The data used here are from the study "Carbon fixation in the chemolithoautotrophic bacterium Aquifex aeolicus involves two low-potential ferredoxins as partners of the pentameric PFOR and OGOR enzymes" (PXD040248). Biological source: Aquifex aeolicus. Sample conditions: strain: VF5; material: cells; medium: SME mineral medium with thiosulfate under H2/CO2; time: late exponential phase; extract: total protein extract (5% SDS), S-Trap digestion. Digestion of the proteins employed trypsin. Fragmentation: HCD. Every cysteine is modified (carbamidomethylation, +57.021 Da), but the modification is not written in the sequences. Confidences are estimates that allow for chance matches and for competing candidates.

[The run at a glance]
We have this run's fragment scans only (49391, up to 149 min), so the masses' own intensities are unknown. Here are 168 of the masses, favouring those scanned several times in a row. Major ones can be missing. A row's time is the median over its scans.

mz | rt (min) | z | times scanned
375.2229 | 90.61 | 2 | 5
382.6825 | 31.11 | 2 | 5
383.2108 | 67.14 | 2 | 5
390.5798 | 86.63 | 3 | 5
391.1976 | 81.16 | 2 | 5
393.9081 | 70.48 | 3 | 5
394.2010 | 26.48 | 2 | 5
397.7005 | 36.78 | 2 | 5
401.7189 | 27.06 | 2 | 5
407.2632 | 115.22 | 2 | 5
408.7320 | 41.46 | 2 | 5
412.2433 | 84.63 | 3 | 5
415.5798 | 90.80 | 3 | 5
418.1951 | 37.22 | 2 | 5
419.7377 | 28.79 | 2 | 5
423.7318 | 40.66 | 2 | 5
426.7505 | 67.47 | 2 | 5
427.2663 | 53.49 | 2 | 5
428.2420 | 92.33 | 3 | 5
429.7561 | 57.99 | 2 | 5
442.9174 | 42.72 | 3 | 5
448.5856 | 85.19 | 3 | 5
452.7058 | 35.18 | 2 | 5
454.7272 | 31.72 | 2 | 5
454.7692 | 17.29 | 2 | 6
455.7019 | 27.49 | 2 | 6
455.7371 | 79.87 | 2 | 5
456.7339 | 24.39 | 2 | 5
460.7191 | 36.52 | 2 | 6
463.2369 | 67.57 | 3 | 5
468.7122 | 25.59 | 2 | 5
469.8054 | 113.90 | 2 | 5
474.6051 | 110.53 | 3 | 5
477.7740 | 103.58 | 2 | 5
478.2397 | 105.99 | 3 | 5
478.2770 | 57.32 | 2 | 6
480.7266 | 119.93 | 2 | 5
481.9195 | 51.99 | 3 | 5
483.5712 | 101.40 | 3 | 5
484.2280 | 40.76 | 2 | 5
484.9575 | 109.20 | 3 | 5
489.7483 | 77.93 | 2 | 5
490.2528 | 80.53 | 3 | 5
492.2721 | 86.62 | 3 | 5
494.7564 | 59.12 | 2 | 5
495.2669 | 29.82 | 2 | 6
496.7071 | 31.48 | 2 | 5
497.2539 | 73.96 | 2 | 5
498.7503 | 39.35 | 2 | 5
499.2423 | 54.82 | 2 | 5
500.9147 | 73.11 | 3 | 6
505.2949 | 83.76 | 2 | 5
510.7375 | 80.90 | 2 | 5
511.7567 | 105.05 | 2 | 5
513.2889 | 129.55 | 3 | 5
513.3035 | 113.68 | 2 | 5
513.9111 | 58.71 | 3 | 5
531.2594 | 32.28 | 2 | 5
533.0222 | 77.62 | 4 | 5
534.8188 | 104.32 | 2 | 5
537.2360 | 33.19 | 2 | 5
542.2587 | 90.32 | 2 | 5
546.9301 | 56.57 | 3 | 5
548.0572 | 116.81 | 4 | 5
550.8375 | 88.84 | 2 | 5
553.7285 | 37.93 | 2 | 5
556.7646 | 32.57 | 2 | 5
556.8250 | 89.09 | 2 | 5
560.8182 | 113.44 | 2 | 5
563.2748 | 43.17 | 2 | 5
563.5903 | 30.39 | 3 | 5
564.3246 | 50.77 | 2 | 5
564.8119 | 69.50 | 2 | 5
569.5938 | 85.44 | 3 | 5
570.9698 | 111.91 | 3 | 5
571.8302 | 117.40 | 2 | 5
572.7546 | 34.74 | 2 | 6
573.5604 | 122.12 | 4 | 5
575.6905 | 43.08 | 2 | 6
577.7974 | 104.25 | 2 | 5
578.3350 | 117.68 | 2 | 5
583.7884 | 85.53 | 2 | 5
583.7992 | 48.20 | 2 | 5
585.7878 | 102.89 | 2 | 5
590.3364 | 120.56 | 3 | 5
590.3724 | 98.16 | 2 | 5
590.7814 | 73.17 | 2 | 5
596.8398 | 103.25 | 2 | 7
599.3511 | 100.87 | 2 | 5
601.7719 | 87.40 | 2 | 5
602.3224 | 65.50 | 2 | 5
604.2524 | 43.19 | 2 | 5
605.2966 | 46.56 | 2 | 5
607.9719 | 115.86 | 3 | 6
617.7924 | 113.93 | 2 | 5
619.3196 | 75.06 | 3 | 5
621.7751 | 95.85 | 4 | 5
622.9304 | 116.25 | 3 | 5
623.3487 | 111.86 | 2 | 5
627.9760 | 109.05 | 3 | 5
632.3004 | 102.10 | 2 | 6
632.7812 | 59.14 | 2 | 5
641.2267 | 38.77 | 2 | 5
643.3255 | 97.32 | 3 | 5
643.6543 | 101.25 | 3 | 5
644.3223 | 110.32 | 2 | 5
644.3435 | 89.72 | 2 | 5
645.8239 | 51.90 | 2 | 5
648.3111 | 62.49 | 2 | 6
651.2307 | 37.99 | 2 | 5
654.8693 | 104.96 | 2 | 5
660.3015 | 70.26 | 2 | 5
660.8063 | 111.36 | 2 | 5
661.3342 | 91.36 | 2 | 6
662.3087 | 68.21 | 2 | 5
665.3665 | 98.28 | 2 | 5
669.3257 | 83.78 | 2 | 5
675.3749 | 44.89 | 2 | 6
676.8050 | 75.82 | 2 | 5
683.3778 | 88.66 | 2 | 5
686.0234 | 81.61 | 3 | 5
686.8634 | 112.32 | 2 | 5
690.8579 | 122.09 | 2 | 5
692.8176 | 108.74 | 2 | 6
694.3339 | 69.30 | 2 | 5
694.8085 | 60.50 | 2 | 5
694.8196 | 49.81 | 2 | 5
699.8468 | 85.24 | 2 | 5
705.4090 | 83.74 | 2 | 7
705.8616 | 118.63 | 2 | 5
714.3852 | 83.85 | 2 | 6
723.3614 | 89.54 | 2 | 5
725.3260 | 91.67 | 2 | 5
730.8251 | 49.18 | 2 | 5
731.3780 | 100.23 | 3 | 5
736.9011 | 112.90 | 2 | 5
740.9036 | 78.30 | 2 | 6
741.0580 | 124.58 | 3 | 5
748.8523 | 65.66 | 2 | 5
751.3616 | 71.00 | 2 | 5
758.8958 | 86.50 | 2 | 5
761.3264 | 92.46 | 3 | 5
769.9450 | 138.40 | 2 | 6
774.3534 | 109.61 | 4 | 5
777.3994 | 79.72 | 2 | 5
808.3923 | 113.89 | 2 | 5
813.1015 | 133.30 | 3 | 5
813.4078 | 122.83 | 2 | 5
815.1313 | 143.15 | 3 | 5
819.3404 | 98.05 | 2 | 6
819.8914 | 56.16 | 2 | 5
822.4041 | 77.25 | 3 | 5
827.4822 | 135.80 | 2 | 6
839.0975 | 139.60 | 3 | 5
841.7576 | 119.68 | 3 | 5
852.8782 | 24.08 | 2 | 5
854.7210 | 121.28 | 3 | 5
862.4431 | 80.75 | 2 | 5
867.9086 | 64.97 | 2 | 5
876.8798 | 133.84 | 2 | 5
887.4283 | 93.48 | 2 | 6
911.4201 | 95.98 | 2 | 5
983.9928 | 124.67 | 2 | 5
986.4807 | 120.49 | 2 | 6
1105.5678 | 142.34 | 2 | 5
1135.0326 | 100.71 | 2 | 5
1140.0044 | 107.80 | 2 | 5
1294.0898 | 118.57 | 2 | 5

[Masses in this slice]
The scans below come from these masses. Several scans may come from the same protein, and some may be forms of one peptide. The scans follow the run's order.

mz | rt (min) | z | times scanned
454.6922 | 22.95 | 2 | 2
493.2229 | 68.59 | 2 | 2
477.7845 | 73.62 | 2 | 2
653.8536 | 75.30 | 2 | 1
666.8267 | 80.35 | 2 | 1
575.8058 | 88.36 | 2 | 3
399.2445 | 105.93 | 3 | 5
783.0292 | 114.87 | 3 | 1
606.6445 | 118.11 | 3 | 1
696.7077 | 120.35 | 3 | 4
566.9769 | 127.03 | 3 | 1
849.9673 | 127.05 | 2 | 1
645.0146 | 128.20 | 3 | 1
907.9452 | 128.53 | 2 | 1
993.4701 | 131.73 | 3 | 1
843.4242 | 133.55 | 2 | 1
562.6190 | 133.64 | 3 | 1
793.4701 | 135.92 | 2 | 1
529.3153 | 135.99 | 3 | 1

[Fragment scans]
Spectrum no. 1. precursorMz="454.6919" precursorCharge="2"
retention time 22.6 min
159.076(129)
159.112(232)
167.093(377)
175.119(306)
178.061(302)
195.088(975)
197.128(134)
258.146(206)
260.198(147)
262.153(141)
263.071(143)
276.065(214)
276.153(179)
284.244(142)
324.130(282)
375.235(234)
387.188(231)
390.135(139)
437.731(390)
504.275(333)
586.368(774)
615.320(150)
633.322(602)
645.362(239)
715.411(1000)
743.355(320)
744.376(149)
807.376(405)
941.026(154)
Top hit: DCEEISR (99%)
Source protein: Ribosome maturation factor RimP (rimP, O66619)
Fragment ions: 633.322 (y5), 504.275 (y4), 175.119 (y1), 375.235 (y3), 276.065 (b2), 262.153 (y2)

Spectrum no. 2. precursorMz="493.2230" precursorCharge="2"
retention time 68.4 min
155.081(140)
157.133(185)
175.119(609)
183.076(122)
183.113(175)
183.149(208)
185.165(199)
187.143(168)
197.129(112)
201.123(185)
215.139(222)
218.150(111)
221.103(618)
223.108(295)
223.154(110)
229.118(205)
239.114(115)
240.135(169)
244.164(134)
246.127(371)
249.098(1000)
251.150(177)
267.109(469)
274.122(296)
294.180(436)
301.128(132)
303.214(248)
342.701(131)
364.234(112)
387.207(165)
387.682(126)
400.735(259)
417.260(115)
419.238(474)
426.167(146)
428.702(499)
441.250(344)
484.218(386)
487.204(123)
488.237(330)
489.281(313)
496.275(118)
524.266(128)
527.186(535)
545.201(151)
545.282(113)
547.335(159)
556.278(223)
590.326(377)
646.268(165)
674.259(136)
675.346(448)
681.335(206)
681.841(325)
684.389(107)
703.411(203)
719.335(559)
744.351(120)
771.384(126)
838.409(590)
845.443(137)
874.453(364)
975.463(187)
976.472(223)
Top hit: EHYDFFK (99%)
Source protein: Ribosome maturation factor RimP (rimP, O66619)
Fragment ions: 249.098 (b2-18), 719.335 (y5), 527.186 (b4-18), 428.702 (y6(2+)), 267.109 (b2), 294.180 (y2), 484.218 (prec-18(2+)), 441.250 (y3), 556.278 (y4), 545.201 (b4), 426.167 (int YDF), 674.259 (b5-18), 239.114 (a2)

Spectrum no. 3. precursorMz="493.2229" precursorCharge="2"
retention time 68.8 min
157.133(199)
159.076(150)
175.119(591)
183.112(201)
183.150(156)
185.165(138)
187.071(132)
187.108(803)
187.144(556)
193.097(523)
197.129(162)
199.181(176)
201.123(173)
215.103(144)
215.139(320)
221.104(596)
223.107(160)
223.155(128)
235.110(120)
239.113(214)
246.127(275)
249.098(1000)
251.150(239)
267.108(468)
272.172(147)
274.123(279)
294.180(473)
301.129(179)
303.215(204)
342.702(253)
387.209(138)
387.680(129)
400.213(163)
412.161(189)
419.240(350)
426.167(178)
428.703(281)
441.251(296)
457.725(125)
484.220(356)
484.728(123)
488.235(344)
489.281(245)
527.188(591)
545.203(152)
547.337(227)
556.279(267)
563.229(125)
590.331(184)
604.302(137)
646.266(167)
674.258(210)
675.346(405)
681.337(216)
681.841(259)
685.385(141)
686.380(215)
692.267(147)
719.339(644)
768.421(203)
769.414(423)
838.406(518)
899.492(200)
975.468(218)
Same precursor as scan 2 and at about the same time. Recurring here: scan 2's b2, b4, y2, y3, y4, y5 and y6(2+).
Top hit: EHYDFFK (99%)
Source protein: Ribosome maturation factor RimP (rimP, O66619)
Fragment ions: 249.098 (b2-18), 719.339 (y5), 527.188 (b4-18), 294.180 (y2), 267.108 (b2), 484.220 (prec-18(2+)), 441.251 (y3), 428.703 (y6(2+)), 556.279 (y4), 239.113 (a2), 674.258 (b5-18), 412.161 (b3-18), 426.167 (int YDF), 545.203 (b4), 692.267 (b5), 563.229 (int HYDF)

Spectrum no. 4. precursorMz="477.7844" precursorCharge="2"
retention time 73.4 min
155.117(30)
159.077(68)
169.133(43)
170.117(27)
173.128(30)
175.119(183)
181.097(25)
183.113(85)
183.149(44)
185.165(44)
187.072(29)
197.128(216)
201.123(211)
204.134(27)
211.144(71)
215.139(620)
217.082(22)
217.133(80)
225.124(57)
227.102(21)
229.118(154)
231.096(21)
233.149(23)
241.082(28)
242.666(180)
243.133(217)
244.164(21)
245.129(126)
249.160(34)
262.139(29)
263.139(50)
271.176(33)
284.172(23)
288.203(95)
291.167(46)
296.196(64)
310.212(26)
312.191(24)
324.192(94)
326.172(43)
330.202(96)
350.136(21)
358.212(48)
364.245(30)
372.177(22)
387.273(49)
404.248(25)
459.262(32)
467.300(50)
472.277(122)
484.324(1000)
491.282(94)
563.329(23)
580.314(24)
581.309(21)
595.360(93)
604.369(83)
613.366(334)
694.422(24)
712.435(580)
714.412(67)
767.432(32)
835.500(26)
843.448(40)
Top hit: EIVEPVIR (99%)
Source protein: Ribosome maturation factor RimP (rimP, O66619)
Fragment ions: 484.324 (y4), 215.139 (a2), 712.435 (y6), 613.366 (y5), 243.133 (b2), 197.128 (int PV), 201.123 (int VE-28), 175.119 (y1), 242.666 (y4(2+)), 229.118 (int VE), 288.203 (y2), 324.192 (b3-18), 595.360 (y5-18), 225.124 (b2-18), 467.300 (y4-17), 387.273 (y3), 326.172 (int VEP), 169.133 (int PV-28), 271.176 (y2-17), 310.212 (int PVI), 694.422 (y6-18), 227.102 (int EP)

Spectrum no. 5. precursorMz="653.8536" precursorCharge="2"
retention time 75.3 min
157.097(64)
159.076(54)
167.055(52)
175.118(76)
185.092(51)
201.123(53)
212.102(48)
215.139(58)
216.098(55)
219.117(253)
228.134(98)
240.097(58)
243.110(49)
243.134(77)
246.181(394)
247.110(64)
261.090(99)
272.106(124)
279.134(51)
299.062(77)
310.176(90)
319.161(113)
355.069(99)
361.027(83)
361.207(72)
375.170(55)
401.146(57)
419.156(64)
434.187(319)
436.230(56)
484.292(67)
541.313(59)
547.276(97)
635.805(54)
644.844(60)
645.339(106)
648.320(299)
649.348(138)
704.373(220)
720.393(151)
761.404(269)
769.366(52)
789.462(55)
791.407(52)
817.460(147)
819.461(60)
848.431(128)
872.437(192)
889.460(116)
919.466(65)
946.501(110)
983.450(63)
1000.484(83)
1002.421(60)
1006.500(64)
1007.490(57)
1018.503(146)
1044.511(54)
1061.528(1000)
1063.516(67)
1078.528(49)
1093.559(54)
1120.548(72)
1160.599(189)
Top hit: REVVGYIEDVK (99%)
Source protein: Ribosome maturation factor RimP (rimP, O66619)
Fragment ions: 1061.528 (b9), 246.181 (y2), 704.373 (b6), 1160.599 (b10), 817.460 (b7), 946.501 (b8), 645.339 (prec-17(2+)), 361.207 (y3), 484.292 (b4), 644.844 (prec-18(2+)), 541.313 (b5), 789.462 (a7), 1044.511 (b9-17)

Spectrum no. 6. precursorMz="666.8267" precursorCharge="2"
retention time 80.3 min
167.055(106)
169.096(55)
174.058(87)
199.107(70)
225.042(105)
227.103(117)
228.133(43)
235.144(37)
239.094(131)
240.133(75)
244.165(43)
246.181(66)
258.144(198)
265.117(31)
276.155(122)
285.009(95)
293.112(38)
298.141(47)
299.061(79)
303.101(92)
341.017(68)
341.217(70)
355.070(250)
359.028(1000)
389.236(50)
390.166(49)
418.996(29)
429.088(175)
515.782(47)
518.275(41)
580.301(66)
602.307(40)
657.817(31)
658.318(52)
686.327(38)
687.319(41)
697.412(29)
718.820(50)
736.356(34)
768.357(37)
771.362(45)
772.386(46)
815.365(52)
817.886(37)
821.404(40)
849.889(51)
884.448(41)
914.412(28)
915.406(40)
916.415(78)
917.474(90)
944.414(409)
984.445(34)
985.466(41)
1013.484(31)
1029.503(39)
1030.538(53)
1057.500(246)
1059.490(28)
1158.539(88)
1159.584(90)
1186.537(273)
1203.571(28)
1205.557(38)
Top hit: (ac)-MEINREEIEK (99%)
Source protein: Ribosome maturation factor RimP (rimP, O66619)
Fragment ions: 944.414 (b7), 1186.537 (b9), 1057.500 (b8), 258.144 (y2-18), 276.155 (y2), 303.101 (b2), 917.474 (y7), 1159.584 (y9), 1158.539 (a9), 174.058 (b1), 916.415 (a7), 580.301 (y9(2+)), 1030.538 (y8), 658.318 (prec-17(2+)), 815.365 (b6), 389.236 (y3), 515.782 (y8(2+)), 518.275 (y4), 1029.503 (a8), 686.327 (b5), 657.817 (prec-18(2+))

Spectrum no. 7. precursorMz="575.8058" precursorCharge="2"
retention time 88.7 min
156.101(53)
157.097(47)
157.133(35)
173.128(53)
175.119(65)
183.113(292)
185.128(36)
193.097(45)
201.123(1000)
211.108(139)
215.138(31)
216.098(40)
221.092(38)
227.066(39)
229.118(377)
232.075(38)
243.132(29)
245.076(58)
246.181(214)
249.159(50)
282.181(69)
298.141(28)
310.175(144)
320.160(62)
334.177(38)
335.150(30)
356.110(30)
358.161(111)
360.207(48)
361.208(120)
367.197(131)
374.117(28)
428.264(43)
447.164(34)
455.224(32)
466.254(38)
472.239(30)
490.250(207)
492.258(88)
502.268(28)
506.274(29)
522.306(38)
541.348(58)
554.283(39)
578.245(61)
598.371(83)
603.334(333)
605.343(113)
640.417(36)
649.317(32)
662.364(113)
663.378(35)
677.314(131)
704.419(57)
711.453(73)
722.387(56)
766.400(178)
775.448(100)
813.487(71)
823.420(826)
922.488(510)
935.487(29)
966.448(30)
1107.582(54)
Top hit: EVVGYIEDVK (99%)
Source protein: Ribosome maturation factor RimP (rimP, O66619)
Fragment ions: 201.123 (a2), 823.420 (y7), 922.488 (y8), 229.118 (b2), 603.334 (y5), 246.181 (y2), 490.250 (y4), 766.400 (y6), 310.175 (b3-18), 211.108 (b2-18), 367.197 (b4-18), 361.208 (y3), 358.161 (int IED), 320.160 (int VGY), 245.076 (int ED), 157.097 (int VG), 193.097 (int GY-28), 227.066 (int ED-18), 221.092 (int GY), 334.177 (int GYI), 215.138 (int IE-28), 472.239 (y4-18), 243.132 (int IE)

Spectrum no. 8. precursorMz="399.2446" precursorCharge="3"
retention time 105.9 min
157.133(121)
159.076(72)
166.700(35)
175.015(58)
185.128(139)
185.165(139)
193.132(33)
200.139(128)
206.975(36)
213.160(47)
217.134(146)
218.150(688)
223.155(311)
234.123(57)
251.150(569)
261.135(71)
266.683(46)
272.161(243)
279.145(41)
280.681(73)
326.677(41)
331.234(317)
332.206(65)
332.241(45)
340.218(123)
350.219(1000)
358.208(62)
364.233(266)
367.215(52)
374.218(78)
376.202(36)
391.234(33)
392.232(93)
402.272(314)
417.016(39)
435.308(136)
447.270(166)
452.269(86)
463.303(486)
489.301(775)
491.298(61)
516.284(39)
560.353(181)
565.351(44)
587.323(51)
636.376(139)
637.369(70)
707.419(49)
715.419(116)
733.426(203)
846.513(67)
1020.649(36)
Top hit: VLHIPFSAIAK (99%)
Source protein: Ribosome maturation factor RimP (rimP, O66619)
Fragment ions: 350.219 (b3), 489.301 (y5), 218.150 (y2), 251.150 (int LH), 463.303 (b4), 331.234 (y3), 402.272 (y4), 223.155 (int LH-28), 364.233 (int LHI), 272.161 (int SAI), 733.426 (y7), 560.353 (b5), 636.376 (y6), 185.165 (a2), 185.128 (int AI), 435.308 (a4), 200.139 (y2-18), 157.133 (int AI-28), 715.419 (y7-18), 280.681 (b5(2+)), 159.076 (int SA), 846.513 (y8), 332.206 (b3-18), 358.208 (y7-18(2+)), 367.215 (y7(2+)), 707.419 (b6), 213.160 (b2), 516.284 (int PFSAI)

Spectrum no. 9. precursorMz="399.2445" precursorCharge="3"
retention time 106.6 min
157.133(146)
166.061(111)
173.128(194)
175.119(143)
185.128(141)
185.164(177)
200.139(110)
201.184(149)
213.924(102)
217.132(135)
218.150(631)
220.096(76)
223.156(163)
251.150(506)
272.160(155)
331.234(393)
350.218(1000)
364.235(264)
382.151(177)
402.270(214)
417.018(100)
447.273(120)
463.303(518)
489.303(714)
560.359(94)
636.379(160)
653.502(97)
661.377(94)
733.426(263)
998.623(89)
The same precursor as scan 8. Recurring here: scan 8's b4, b5, y2, y3, y4, y5, y6 and y7.
Top hit: VLHIPFSAIAK (99%)
Source protein: Ribosome maturation factor RimP (rimP, O66619)
Fragment ions: 350.218 (b3), 489.303 (y5), 218.150 (y2), 463.303 (b4), 251.150 (int LH), 331.234 (y3), 364.235 (int LHI), 733.426 (y7), 402.270 (y4), 185.164 (a2), 223.156 (int LH-28), 636.379 (y6), 272.160 (int SAI), 157.133 (int AI-28), 185.128 (int AI), 200.139 (y2-18), 560.359 (b5)

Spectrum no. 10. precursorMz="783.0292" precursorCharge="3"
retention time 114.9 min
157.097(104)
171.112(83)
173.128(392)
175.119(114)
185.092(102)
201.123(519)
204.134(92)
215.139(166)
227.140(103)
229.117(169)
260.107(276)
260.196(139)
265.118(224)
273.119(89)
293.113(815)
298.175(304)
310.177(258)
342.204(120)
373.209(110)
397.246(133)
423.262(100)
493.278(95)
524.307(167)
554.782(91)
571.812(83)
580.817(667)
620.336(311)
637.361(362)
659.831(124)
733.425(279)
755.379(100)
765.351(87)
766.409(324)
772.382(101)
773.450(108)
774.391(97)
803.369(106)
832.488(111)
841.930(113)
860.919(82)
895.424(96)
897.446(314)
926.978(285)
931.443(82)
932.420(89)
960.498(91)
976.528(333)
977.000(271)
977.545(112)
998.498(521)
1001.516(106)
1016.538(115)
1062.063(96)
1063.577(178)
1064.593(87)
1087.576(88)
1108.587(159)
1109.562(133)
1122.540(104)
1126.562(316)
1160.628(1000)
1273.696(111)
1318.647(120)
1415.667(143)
Top hit: SLMQSGQAETGMQTMNQTLYK (99%)
Source protein: Twitching motility protein PilT (pilT, O66950)
Fragment ions: 998.498 (y8), 201.123 (b2), 173.128 (a2), 766.409 (y6), 1126.562 (y9), 897.446 (y7), 310.177 (y2), 524.307 (y4), 1415.667 (y12), 803.369 (b8), 423.262 (y3), 554.782 (y9-18(2+)), 273.119 (int QSG), 932.420 (b9)

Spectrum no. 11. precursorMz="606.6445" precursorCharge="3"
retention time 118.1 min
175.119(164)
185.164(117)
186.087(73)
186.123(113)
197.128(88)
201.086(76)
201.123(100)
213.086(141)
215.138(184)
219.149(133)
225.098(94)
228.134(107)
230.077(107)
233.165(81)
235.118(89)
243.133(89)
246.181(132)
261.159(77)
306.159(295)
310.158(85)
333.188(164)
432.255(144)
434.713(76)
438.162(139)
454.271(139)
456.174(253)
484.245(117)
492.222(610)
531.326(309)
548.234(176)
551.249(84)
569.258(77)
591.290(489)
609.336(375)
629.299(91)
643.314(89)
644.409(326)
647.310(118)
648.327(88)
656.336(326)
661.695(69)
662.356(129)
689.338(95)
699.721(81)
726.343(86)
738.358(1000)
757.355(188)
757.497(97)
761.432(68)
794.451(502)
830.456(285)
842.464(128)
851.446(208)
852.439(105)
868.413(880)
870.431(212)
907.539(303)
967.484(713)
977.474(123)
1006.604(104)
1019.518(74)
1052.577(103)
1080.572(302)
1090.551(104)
Top hit: AALREDPDVIFVGEMR (99%)
Source protein: Twitching motility protein PilT (pilT, O66950)
Fragment ions: 738.358 (y6), 868.413 (b8), 967.484 (b9), 492.222 (y4), 591.290 (y5), 656.336 (b6), 1080.572 (b10), 306.159 (y2), 851.446 (y7), 175.119 (y1), 213.086 (int DP), 484.245 (b9(2+)), 1052.577 (a10), 233.165 (int IF-28), 261.159 (int IF), 434.713 (b8(2+))
Further peaks fit a co-eluting peptide: IGTM(ox)EVESALVSHPDVAEAAVIGKPHEVK, charge 5, m/z 606.72; its peaks: 246.181 (y2), 548.234 (b5), 609.336 (y5), 647.310 (b6), 794.451 (y7), 907.539 (y8), 1006.604 (y9)

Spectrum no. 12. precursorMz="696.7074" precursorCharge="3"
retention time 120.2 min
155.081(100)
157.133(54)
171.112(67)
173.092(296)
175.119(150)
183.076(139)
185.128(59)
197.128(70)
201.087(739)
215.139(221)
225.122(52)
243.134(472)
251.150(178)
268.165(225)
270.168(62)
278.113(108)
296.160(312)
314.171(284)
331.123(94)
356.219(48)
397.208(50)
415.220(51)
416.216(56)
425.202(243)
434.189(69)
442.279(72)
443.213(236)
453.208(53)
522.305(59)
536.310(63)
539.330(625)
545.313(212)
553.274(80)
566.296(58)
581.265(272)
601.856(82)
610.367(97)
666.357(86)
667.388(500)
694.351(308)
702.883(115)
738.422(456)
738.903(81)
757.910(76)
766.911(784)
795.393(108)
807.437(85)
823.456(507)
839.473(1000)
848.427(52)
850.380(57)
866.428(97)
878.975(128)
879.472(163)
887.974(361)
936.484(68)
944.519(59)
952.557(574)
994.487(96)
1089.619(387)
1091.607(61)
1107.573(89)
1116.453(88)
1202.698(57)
Top hit: EAIELGASDIHLTAGAPPAVR (99%)
Source protein: Twitching motility protein PilT (pilT, O66950)
Fragment ions: 839.473 (y9), 766.911 (y16(2+)), 201.087 (b2), 539.330 (y5), 952.557 (y10), 823.456 (y17(2+)), 667.388 (y7), 243.134 (int IE), 738.422 (y8), 1089.619 (y11), 887.974 (y18(2+)), 296.160 (b3-18), 173.092 (a2), 314.171 (b3), 425.202 (b4-18), 443.213 (b4), 268.165 (int PAV), 215.139 (int LT), 545.313 (y11(2+)), 251.150 (int IH), 879.472 (y18-18(2+) iso1), 175.119 (y1), 183.076 (b2-18), 878.975 (y18-18(2+)), 702.883 (y14(2+)), 610.367 (y6), 331.123 (int GASD), 601.856 (y12(2+)), 757.910 (y16-18(2+)), 442.279 (y4), 197.128 (int LT-18), 171.112 (int LG), 536.310 (y11-18(2+)), 270.168 (y5(2+)), 522.305 (y5-17), 185.128 (int AI), 944.519 (y19(2+)), 1202.698 (y12), 157.133 (int AI-28), 453.208 (int SDIH), 225.122 (int IE-18), 415.220 (a4), 356.219 (int IEL)

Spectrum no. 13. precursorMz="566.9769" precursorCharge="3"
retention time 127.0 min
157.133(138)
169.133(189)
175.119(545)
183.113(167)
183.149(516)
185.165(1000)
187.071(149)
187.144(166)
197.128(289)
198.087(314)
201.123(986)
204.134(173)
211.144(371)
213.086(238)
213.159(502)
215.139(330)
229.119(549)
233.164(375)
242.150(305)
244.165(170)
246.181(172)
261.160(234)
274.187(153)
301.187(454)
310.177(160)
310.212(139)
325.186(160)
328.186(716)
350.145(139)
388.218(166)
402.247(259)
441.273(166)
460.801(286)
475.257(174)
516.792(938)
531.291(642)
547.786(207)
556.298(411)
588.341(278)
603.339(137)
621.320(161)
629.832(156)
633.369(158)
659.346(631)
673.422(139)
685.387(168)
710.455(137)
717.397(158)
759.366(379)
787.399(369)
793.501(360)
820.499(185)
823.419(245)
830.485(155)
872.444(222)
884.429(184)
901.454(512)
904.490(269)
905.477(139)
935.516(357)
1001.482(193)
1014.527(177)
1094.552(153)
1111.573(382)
Top hit: IVDIFPLNQQEQVR (99%)
Source protein: Twitching motility protein PilT (pilT, O66950)
Fragment ions: 185.165 (a2), 201.123 (int DI-28), 328.186 (b3), 531.291 (y4), 659.346 (y5), 229.119 (int DI), 175.119 (y1), 183.149 (int PL-28), 901.454 (y7), 213.159 (b2), 556.298 (y9(2+)), 1111.573 (y9), 233.164 (int IF-28), 211.144 (int PL), 787.399 (y6), 588.341 (b5), 402.247 (y3), 261.160 (int IF), 547.786 (y9-17(2+)), 884.429 (y7-17), 1014.527 (y8), 475.257 (int VDIF), 685.387 (b6), 441.273 (b4), 621.320 (y10-17(2+)), 310.177 (b3-18), 325.186 (int PLN), 629.832 (y10(2+)), 274.187 (y2), 1094.552 (y9-17)

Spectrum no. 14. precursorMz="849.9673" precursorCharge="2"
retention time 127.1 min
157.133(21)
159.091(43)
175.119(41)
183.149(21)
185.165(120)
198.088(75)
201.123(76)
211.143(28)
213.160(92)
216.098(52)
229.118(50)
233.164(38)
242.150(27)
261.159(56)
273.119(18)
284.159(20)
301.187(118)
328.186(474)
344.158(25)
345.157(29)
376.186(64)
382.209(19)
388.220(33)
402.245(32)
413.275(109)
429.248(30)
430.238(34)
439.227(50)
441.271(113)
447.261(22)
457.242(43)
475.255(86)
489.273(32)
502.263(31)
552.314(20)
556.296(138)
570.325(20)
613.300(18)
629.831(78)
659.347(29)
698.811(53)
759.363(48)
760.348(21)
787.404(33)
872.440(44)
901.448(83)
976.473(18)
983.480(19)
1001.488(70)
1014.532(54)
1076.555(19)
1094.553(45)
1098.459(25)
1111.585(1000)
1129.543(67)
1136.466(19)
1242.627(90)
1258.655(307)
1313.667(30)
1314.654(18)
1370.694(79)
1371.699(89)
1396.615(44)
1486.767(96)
Same neutral mass as scan 13, at another charge and at about the same time. Shared peaks include scan 13's y3, y5, y6, y7, y8, y9, y9(2+) and y10(2+).
Top hit: IVDIFPLNQQEQVR (90%)
Source protein: Twitching motility protein PilT (pilT, O66950)
Fragment ions: 1111.585 (y9), 328.186 (b3), 1258.655 (y10), 556.296 (y9(2+)), 185.165 (a2), 441.271 (b4), 413.275 (a4), 1486.767 (y12), 213.160 (b2), 475.255 (int VDIF), 901.448 (y7), 629.831 (y10(2+)), 201.123 (int DI-28), 376.186 (int DIF), 261.159 (int IF), 1014.532 (y8), 229.118 (int DI), 1094.553 (y9-17), 175.119 (y1), 233.164 (int IF-28), 787.404 (y6), 402.245 (y3), 659.347 (y5), 211.143 (int PL), 183.149 (int PL-28), 570.325 (b5-18)

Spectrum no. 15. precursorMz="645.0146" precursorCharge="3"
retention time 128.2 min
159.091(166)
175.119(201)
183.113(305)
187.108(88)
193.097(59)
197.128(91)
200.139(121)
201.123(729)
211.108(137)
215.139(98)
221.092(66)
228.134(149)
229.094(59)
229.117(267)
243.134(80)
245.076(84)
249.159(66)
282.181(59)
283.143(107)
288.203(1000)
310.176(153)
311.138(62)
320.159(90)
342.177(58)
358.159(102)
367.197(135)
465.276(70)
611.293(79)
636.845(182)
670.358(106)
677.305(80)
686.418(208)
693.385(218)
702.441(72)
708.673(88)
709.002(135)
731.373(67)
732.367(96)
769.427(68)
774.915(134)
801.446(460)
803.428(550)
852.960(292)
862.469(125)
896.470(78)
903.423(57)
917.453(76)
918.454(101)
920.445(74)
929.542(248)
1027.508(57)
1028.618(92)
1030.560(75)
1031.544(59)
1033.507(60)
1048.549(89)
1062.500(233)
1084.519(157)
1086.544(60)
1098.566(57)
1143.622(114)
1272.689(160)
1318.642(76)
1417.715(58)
Compared with scan 7, the neutral mass is about 782.42 Da heavier. The peaks in common include scan 7's b2. Moved by the same mass: scan 7's y2 to 1028.618 (y9 here), y4 to 1272.689 (y11 here).
Top hit: EVVGYIEDVKN(deam)GIIDIR (99%)
Source protein: Ribosome maturation factor RimP (rimP, O66619)
Fragment ions: 288.203 (y2), 201.123 (a2), 803.428 (y14(2+)), 801.446 (y7), 852.960 (y15(2+)), 229.117 (b2), 929.542 (y8), 693.385 (y12(2+)), 686.418 (y6), 175.119 (y1), 636.845 (y11(2+)), 1272.689 (y11), 310.176 (b3-18), 211.108 (b2-18), 367.197 (b4-18), 774.915 (y13(2+)), 358.159 (int IED), 215.139 (int IE-28), 1028.618 (y9), 320.159 (int VGY), 245.076 (int ED), 243.134 (int IE), 465.276 (y8(2+)), 221.092 (int GY), 193.097 (int GY-28), 1417.715 (b13)

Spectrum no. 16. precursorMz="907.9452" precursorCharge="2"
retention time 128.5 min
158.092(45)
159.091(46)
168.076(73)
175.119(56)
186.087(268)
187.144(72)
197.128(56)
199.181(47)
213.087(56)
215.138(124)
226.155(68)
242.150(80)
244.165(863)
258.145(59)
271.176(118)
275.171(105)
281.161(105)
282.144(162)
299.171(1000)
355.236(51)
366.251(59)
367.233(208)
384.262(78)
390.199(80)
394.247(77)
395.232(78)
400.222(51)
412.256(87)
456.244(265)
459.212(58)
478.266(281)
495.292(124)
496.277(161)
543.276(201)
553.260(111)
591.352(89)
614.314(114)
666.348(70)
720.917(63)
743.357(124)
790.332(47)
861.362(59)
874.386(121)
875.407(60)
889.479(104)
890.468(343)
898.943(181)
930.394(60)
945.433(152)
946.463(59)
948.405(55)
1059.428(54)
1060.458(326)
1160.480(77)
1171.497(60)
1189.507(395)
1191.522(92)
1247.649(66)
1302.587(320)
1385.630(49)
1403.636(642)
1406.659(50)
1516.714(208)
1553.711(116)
Top hit: QGLITLEDAMEASPDPK (99%)
Source protein: Twitching motility protein PilT (pilT, O66950)
Fragment ions: 299.171 (b3), 244.165 (y2), 1403.636 (y13), 1189.507 (y11), 1060.458 (y10), 1302.587 (y12), 186.087 (b2), 456.244 (y4), 1516.714 (y14), 543.276 (y5), 898.943 (prec-18(2+)), 282.144 (b3-17), 496.277 (b5-17), 945.433 (y9), 215.138 (int IT), 495.292 (b5-18), 743.357 (y7), 271.176 (a3), 1553.711 (b15-18), 614.314 (y6), 281.161 (b3-18), 412.256 (b4), 395.232 (b4-17), 384.262 (a4), 394.247 (b4-18), 168.076 (b2-18), 187.144 (int IT-28), 226.155 (y2-18), 1171.497 (y11-18), 197.128 (int IT-18), 213.087 (int PD), 1385.630 (y13-18), 158.092 (a2)

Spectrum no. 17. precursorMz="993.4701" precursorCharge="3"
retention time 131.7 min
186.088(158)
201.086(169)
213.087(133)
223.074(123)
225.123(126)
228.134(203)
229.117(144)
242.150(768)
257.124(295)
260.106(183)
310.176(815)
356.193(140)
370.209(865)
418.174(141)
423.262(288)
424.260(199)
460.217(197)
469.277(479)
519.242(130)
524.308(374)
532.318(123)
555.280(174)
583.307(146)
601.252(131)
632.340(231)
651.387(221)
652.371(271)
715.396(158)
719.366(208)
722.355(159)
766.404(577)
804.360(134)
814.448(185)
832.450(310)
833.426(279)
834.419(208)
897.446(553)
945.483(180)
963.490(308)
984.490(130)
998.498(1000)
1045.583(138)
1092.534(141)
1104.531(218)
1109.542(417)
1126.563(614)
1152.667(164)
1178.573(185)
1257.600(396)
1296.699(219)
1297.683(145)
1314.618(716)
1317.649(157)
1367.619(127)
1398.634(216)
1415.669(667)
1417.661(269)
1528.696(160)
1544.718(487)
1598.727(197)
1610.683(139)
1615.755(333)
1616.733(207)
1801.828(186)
Compared with scan 10, the neutral mass is about 631.32 Da heavier. Recurring here: that scan's y2, y3, y4, y6, y7, y8, y9 and y12. Shifted by that mass: scan 10's b2 to 832.450 (b7 here).
Top hit: LQQVYSLMQSGQAETGMQTMNQTLYK (99%)
Source protein: Twitching motility protein PilT (pilT, O66950)
Fragment ions: 998.498 (y8), 370.209 (b3), 310.176 (y2), 242.150 (b2), 1314.618 (y11), 1415.669 (y12), 1126.563 (y9), 766.404 (y6), 897.446 (y7), 1544.718 (y13), 469.277 (b4), 1109.542 (y9-17), 1257.600 (y10), 524.308 (y4), 1615.755 (y14), 832.450 (b7), 963.490 (b8), 257.124 (int QQ), 423.262 (y3), 652.371 (y5), 1417.661 (b13-17), 632.340 (b5), 1398.634 (y12-17), 719.366 (b6), 228.134 (int QV), 1598.727 (y14-17), 814.448 (b7-18), 1178.573 (b10), 260.106 (int MQ), 945.483 (b8-18), 201.086 (int AE), 186.088 (int GQ), 418.174 (int TGMQ), 356.193 (int QQV), 225.123 (b2-17)

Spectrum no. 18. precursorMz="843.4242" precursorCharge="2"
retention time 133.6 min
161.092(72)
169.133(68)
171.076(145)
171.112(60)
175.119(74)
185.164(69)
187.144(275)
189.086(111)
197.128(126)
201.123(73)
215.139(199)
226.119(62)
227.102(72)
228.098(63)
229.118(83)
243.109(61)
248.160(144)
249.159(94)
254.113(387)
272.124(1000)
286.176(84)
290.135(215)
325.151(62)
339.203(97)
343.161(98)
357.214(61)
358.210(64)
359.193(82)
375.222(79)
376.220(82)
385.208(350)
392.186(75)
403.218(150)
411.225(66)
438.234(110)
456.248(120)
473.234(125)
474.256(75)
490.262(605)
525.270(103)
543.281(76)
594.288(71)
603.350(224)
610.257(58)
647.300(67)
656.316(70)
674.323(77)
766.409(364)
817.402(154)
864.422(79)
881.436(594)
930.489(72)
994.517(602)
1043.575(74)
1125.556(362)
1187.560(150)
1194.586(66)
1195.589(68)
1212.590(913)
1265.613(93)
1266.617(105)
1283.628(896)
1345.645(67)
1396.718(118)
Top hit: STTIASMIDYINQTK (99%)
Source protein: Twitching motility protein PilT (pilT, O66950)
Fragment ions: 272.124 (b3-18), 1212.590 (y10), 1283.628 (y11), 490.262 (y4), 994.517 (y8), 881.436 (y7), 766.409 (y6), 1125.556 (y9), 385.208 (b4-18), 187.144 (int TI-28), 603.350 (y5), 290.135 (b3), 215.139 (int TI), 403.218 (b4), 171.076 (b2-18), 248.160 (y2), 197.128 (int TI-18), 473.234 (y4-17), 456.248 (b5-18), 1396.718 (y12), 189.086 (b2), 1266.617 (y11-17), 1265.613 (y11-18), 286.176 (int TIA), 229.118 (int ID), 359.193 (y3-17), 376.220 (y3), 864.422 (y7-17), 375.222 (a4), 674.323 (b7-18), 543.281 (b6-18), 474.256 (b5), 201.123 (int ID-28), 161.092 (a2), 1195.589 (y10-18 iso1), 1194.586 (y10-18), 358.210 (y3-18), 243.109 (int NQ)

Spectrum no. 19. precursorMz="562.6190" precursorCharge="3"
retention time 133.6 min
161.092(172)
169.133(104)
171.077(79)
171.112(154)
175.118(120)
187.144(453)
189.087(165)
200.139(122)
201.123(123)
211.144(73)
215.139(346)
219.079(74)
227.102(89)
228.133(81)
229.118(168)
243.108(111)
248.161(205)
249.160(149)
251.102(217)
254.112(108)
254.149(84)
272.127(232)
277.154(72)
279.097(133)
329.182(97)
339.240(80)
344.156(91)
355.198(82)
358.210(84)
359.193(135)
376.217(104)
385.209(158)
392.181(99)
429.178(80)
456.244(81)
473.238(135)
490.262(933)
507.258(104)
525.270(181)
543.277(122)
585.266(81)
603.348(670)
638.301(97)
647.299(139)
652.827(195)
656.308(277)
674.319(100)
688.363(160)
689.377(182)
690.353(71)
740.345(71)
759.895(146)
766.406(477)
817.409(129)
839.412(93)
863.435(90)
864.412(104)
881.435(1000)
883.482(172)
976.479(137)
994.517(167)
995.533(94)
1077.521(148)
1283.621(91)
The same neutral mass as scan 18, in a different charge state and at about the same time. Shared peaks include that scan's y2, y3, y4, y5, y6, y7, y8 and y11.
Top hit: STTIASMIDYINQTK (99%)
Source protein: Twitching motility protein PilT (pilT, O66950)
Fragment ions: 881.435 (y7), 490.262 (y4), 603.348 (y5), 766.406 (y6), 187.144 (int TI-28), 215.139 (int TI), 272.127 (b3-18), 251.102 (int DY-28), 248.161 (y2), 161.092 (a2), 229.118 (int ID), 994.517 (y8), 189.087 (b2), 385.209 (b4-18), 249.160 (int YI-28), 473.238 (y4-17), 359.193 (y3-17), 279.097 (int DY), 201.123 (int ID-28), 200.139 (int IN-28), 543.277 (b6-18), 243.108 (int NQ), 376.217 (y3), 864.412 (y7-17), 674.319 (b7-18), 392.181 (int IDY), 344.156 (int NQT), 1283.621 (y11), 863.435 (y7-18), 358.210 (y3-18), 456.244 (b5-18), 228.133 (int IN), 171.077 (b2-18), 219.079 (int SM), 277.154 (int YI), 690.353 (y12-17(2+))

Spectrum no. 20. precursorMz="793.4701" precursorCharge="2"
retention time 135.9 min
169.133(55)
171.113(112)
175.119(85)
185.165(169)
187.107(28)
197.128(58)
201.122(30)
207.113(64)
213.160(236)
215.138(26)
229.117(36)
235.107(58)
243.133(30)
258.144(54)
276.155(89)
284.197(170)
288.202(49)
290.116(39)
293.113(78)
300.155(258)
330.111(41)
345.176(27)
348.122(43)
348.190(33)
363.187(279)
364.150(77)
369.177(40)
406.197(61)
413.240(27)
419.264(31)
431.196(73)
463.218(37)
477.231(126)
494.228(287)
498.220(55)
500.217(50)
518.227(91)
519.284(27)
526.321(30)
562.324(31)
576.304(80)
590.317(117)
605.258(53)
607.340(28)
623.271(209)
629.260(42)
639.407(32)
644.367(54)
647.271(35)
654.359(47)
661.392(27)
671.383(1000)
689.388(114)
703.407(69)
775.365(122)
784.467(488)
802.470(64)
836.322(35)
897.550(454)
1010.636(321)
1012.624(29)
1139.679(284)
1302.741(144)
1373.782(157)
Top hit: VLAYELLIPNTAIR (99%)
Source protein: Twitching motility protein PilT (pilT, O66950)
Fragment ions: 671.383 (y6), 784.467 (y7), 897.550 (y8), 1010.636 (y9), 1139.679 (y10), 213.160 (b2), 284.197 (b3), 185.165 (a2), 1373.782 (y12), 1302.741 (y11), 477.231 (int LAYE), 689.388 (b6), 175.119 (y1), 576.304 (b5), 293.113 (int YE), 364.150 (int AYE), 802.470 (b7), 207.113 (int AY-28), 406.197 (int YEL), 235.107 (int AY), 288.202 (y2), 654.359 (y6-17), 348.190 (int LAY), 243.133 (int EL), 519.284 (int YELL), 661.392 (a6), 215.138 (int EL-28)

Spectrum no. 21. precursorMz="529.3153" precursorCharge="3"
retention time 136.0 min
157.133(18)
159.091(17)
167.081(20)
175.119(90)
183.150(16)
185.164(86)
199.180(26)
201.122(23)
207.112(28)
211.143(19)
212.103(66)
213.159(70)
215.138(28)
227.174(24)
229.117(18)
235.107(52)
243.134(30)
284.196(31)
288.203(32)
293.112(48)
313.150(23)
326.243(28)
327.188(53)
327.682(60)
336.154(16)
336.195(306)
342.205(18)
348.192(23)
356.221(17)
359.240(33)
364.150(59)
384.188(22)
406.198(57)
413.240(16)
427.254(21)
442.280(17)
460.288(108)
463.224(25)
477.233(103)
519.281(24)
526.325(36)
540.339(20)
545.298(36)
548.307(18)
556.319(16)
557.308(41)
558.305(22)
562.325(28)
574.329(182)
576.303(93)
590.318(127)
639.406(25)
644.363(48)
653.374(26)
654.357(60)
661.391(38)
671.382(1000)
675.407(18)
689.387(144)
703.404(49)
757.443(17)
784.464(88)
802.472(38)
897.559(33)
The same neutral mass as scan 20, at another charge and at about the same time. The peaks in common include scan 20's b5, b6, b7, y1, y2, y6, y7 and y8.
Top hit: VLAYELLIPNTAIR (99%)
Source protein: Twitching motility protein PilT (pilT, O66950)
Fragment ions: 671.382 (y6), 336.195 (y6(2+)), 574.329 (y5), 689.387 (b6), 460.288 (y4), 477.233 (int LAYE), 576.303 (b5), 175.119 (y1), 784.464 (y7), 185.164 (a2), 213.159 (b2), 212.103 (int PN), 654.357 (y6-17), 327.682 (y6-17(2+)), 364.150 (int AYE), 406.198 (int YEL), 327.188 (y6-18(2+)), 235.107 (int AY), 293.112 (int YE), 557.308 (y5-17), 661.391 (a6), 802.472 (b7), 897.559 (y8), 359.240 (y3), 288.203 (y2), 284.196 (b3), 243.134 (int EL), 215.138 (int EL-28), 207.112 (int AY-28), 199.180 (int LL-28), 653.374 (y6-18), 519.281 (int YELL), 227.174 (int LL), 348.192 (int LAY), 313.150 (int PNT), 384.188 (int PNTA), 211.143 (int IP), 548.307 (a5), 442.280 (y4-18), 183.150 (int IP-28), 556.319 (y5-18)

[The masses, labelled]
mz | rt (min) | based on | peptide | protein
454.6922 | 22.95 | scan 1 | DCEEISR | rimP
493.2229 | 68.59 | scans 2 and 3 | EHYDFFK | rimP
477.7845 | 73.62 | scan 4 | EIVEPVIR | rimP
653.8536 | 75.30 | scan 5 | REVVGYIEDVK | rimP
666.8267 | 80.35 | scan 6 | (ac)-MEINREEIEK | rimP
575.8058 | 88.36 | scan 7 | EVVGYIEDVK | rimP
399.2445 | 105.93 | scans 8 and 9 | VLHIPFSAIAK | rimP
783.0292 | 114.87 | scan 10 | SLMQSGQAETGMQTMNQTLYK | pilT
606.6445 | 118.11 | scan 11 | AALREDPDVIFVGEMR | pilT
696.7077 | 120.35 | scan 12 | EAIELGASDIHLTAGAPPAVR | pilT
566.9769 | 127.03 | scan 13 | IVDIFPLNQQEQVR | pilT
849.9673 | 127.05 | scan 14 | IVDIFPLNQQEQVR | pilT
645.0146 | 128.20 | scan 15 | EVVGYIEDVKN(deam)GIIDIR | rimP
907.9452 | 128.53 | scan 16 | QGLITLEDAMEASPDPK | pilT
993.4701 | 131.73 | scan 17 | LQQVYSLMQSGQAETGMQTMNQTLYK | pilT
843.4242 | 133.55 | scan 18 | STTIASMIDYINQTK | pilT
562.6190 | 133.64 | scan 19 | STTIASMIDYINQTK | pilT
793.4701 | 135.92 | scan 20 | VLAYELLIPNTAIR | pilT
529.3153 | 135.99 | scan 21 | VLAYELLIPNTAIR | pilT

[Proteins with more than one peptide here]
- Scans 1, 2, 3, 4, 5, 6, 7, 8, 9 and 15: 8 peptides of Ribosome maturation factor RimP (rimP, O66619). These scans cover residues 1-10, 14-21, 55-61, 94-100, 116-133 and 140-150 of its 158 residues.
- Scans 10, 11, 12, 13, 14, 16, 17, 18, 19, 20 and 21: 8 peptides of Twitching motility protein PilT (pilT, O66950). These scans cover residues 21-41, 150-164, 204-219, 253-266, 290-303, 311-336 and 340-356 of its 366 residues.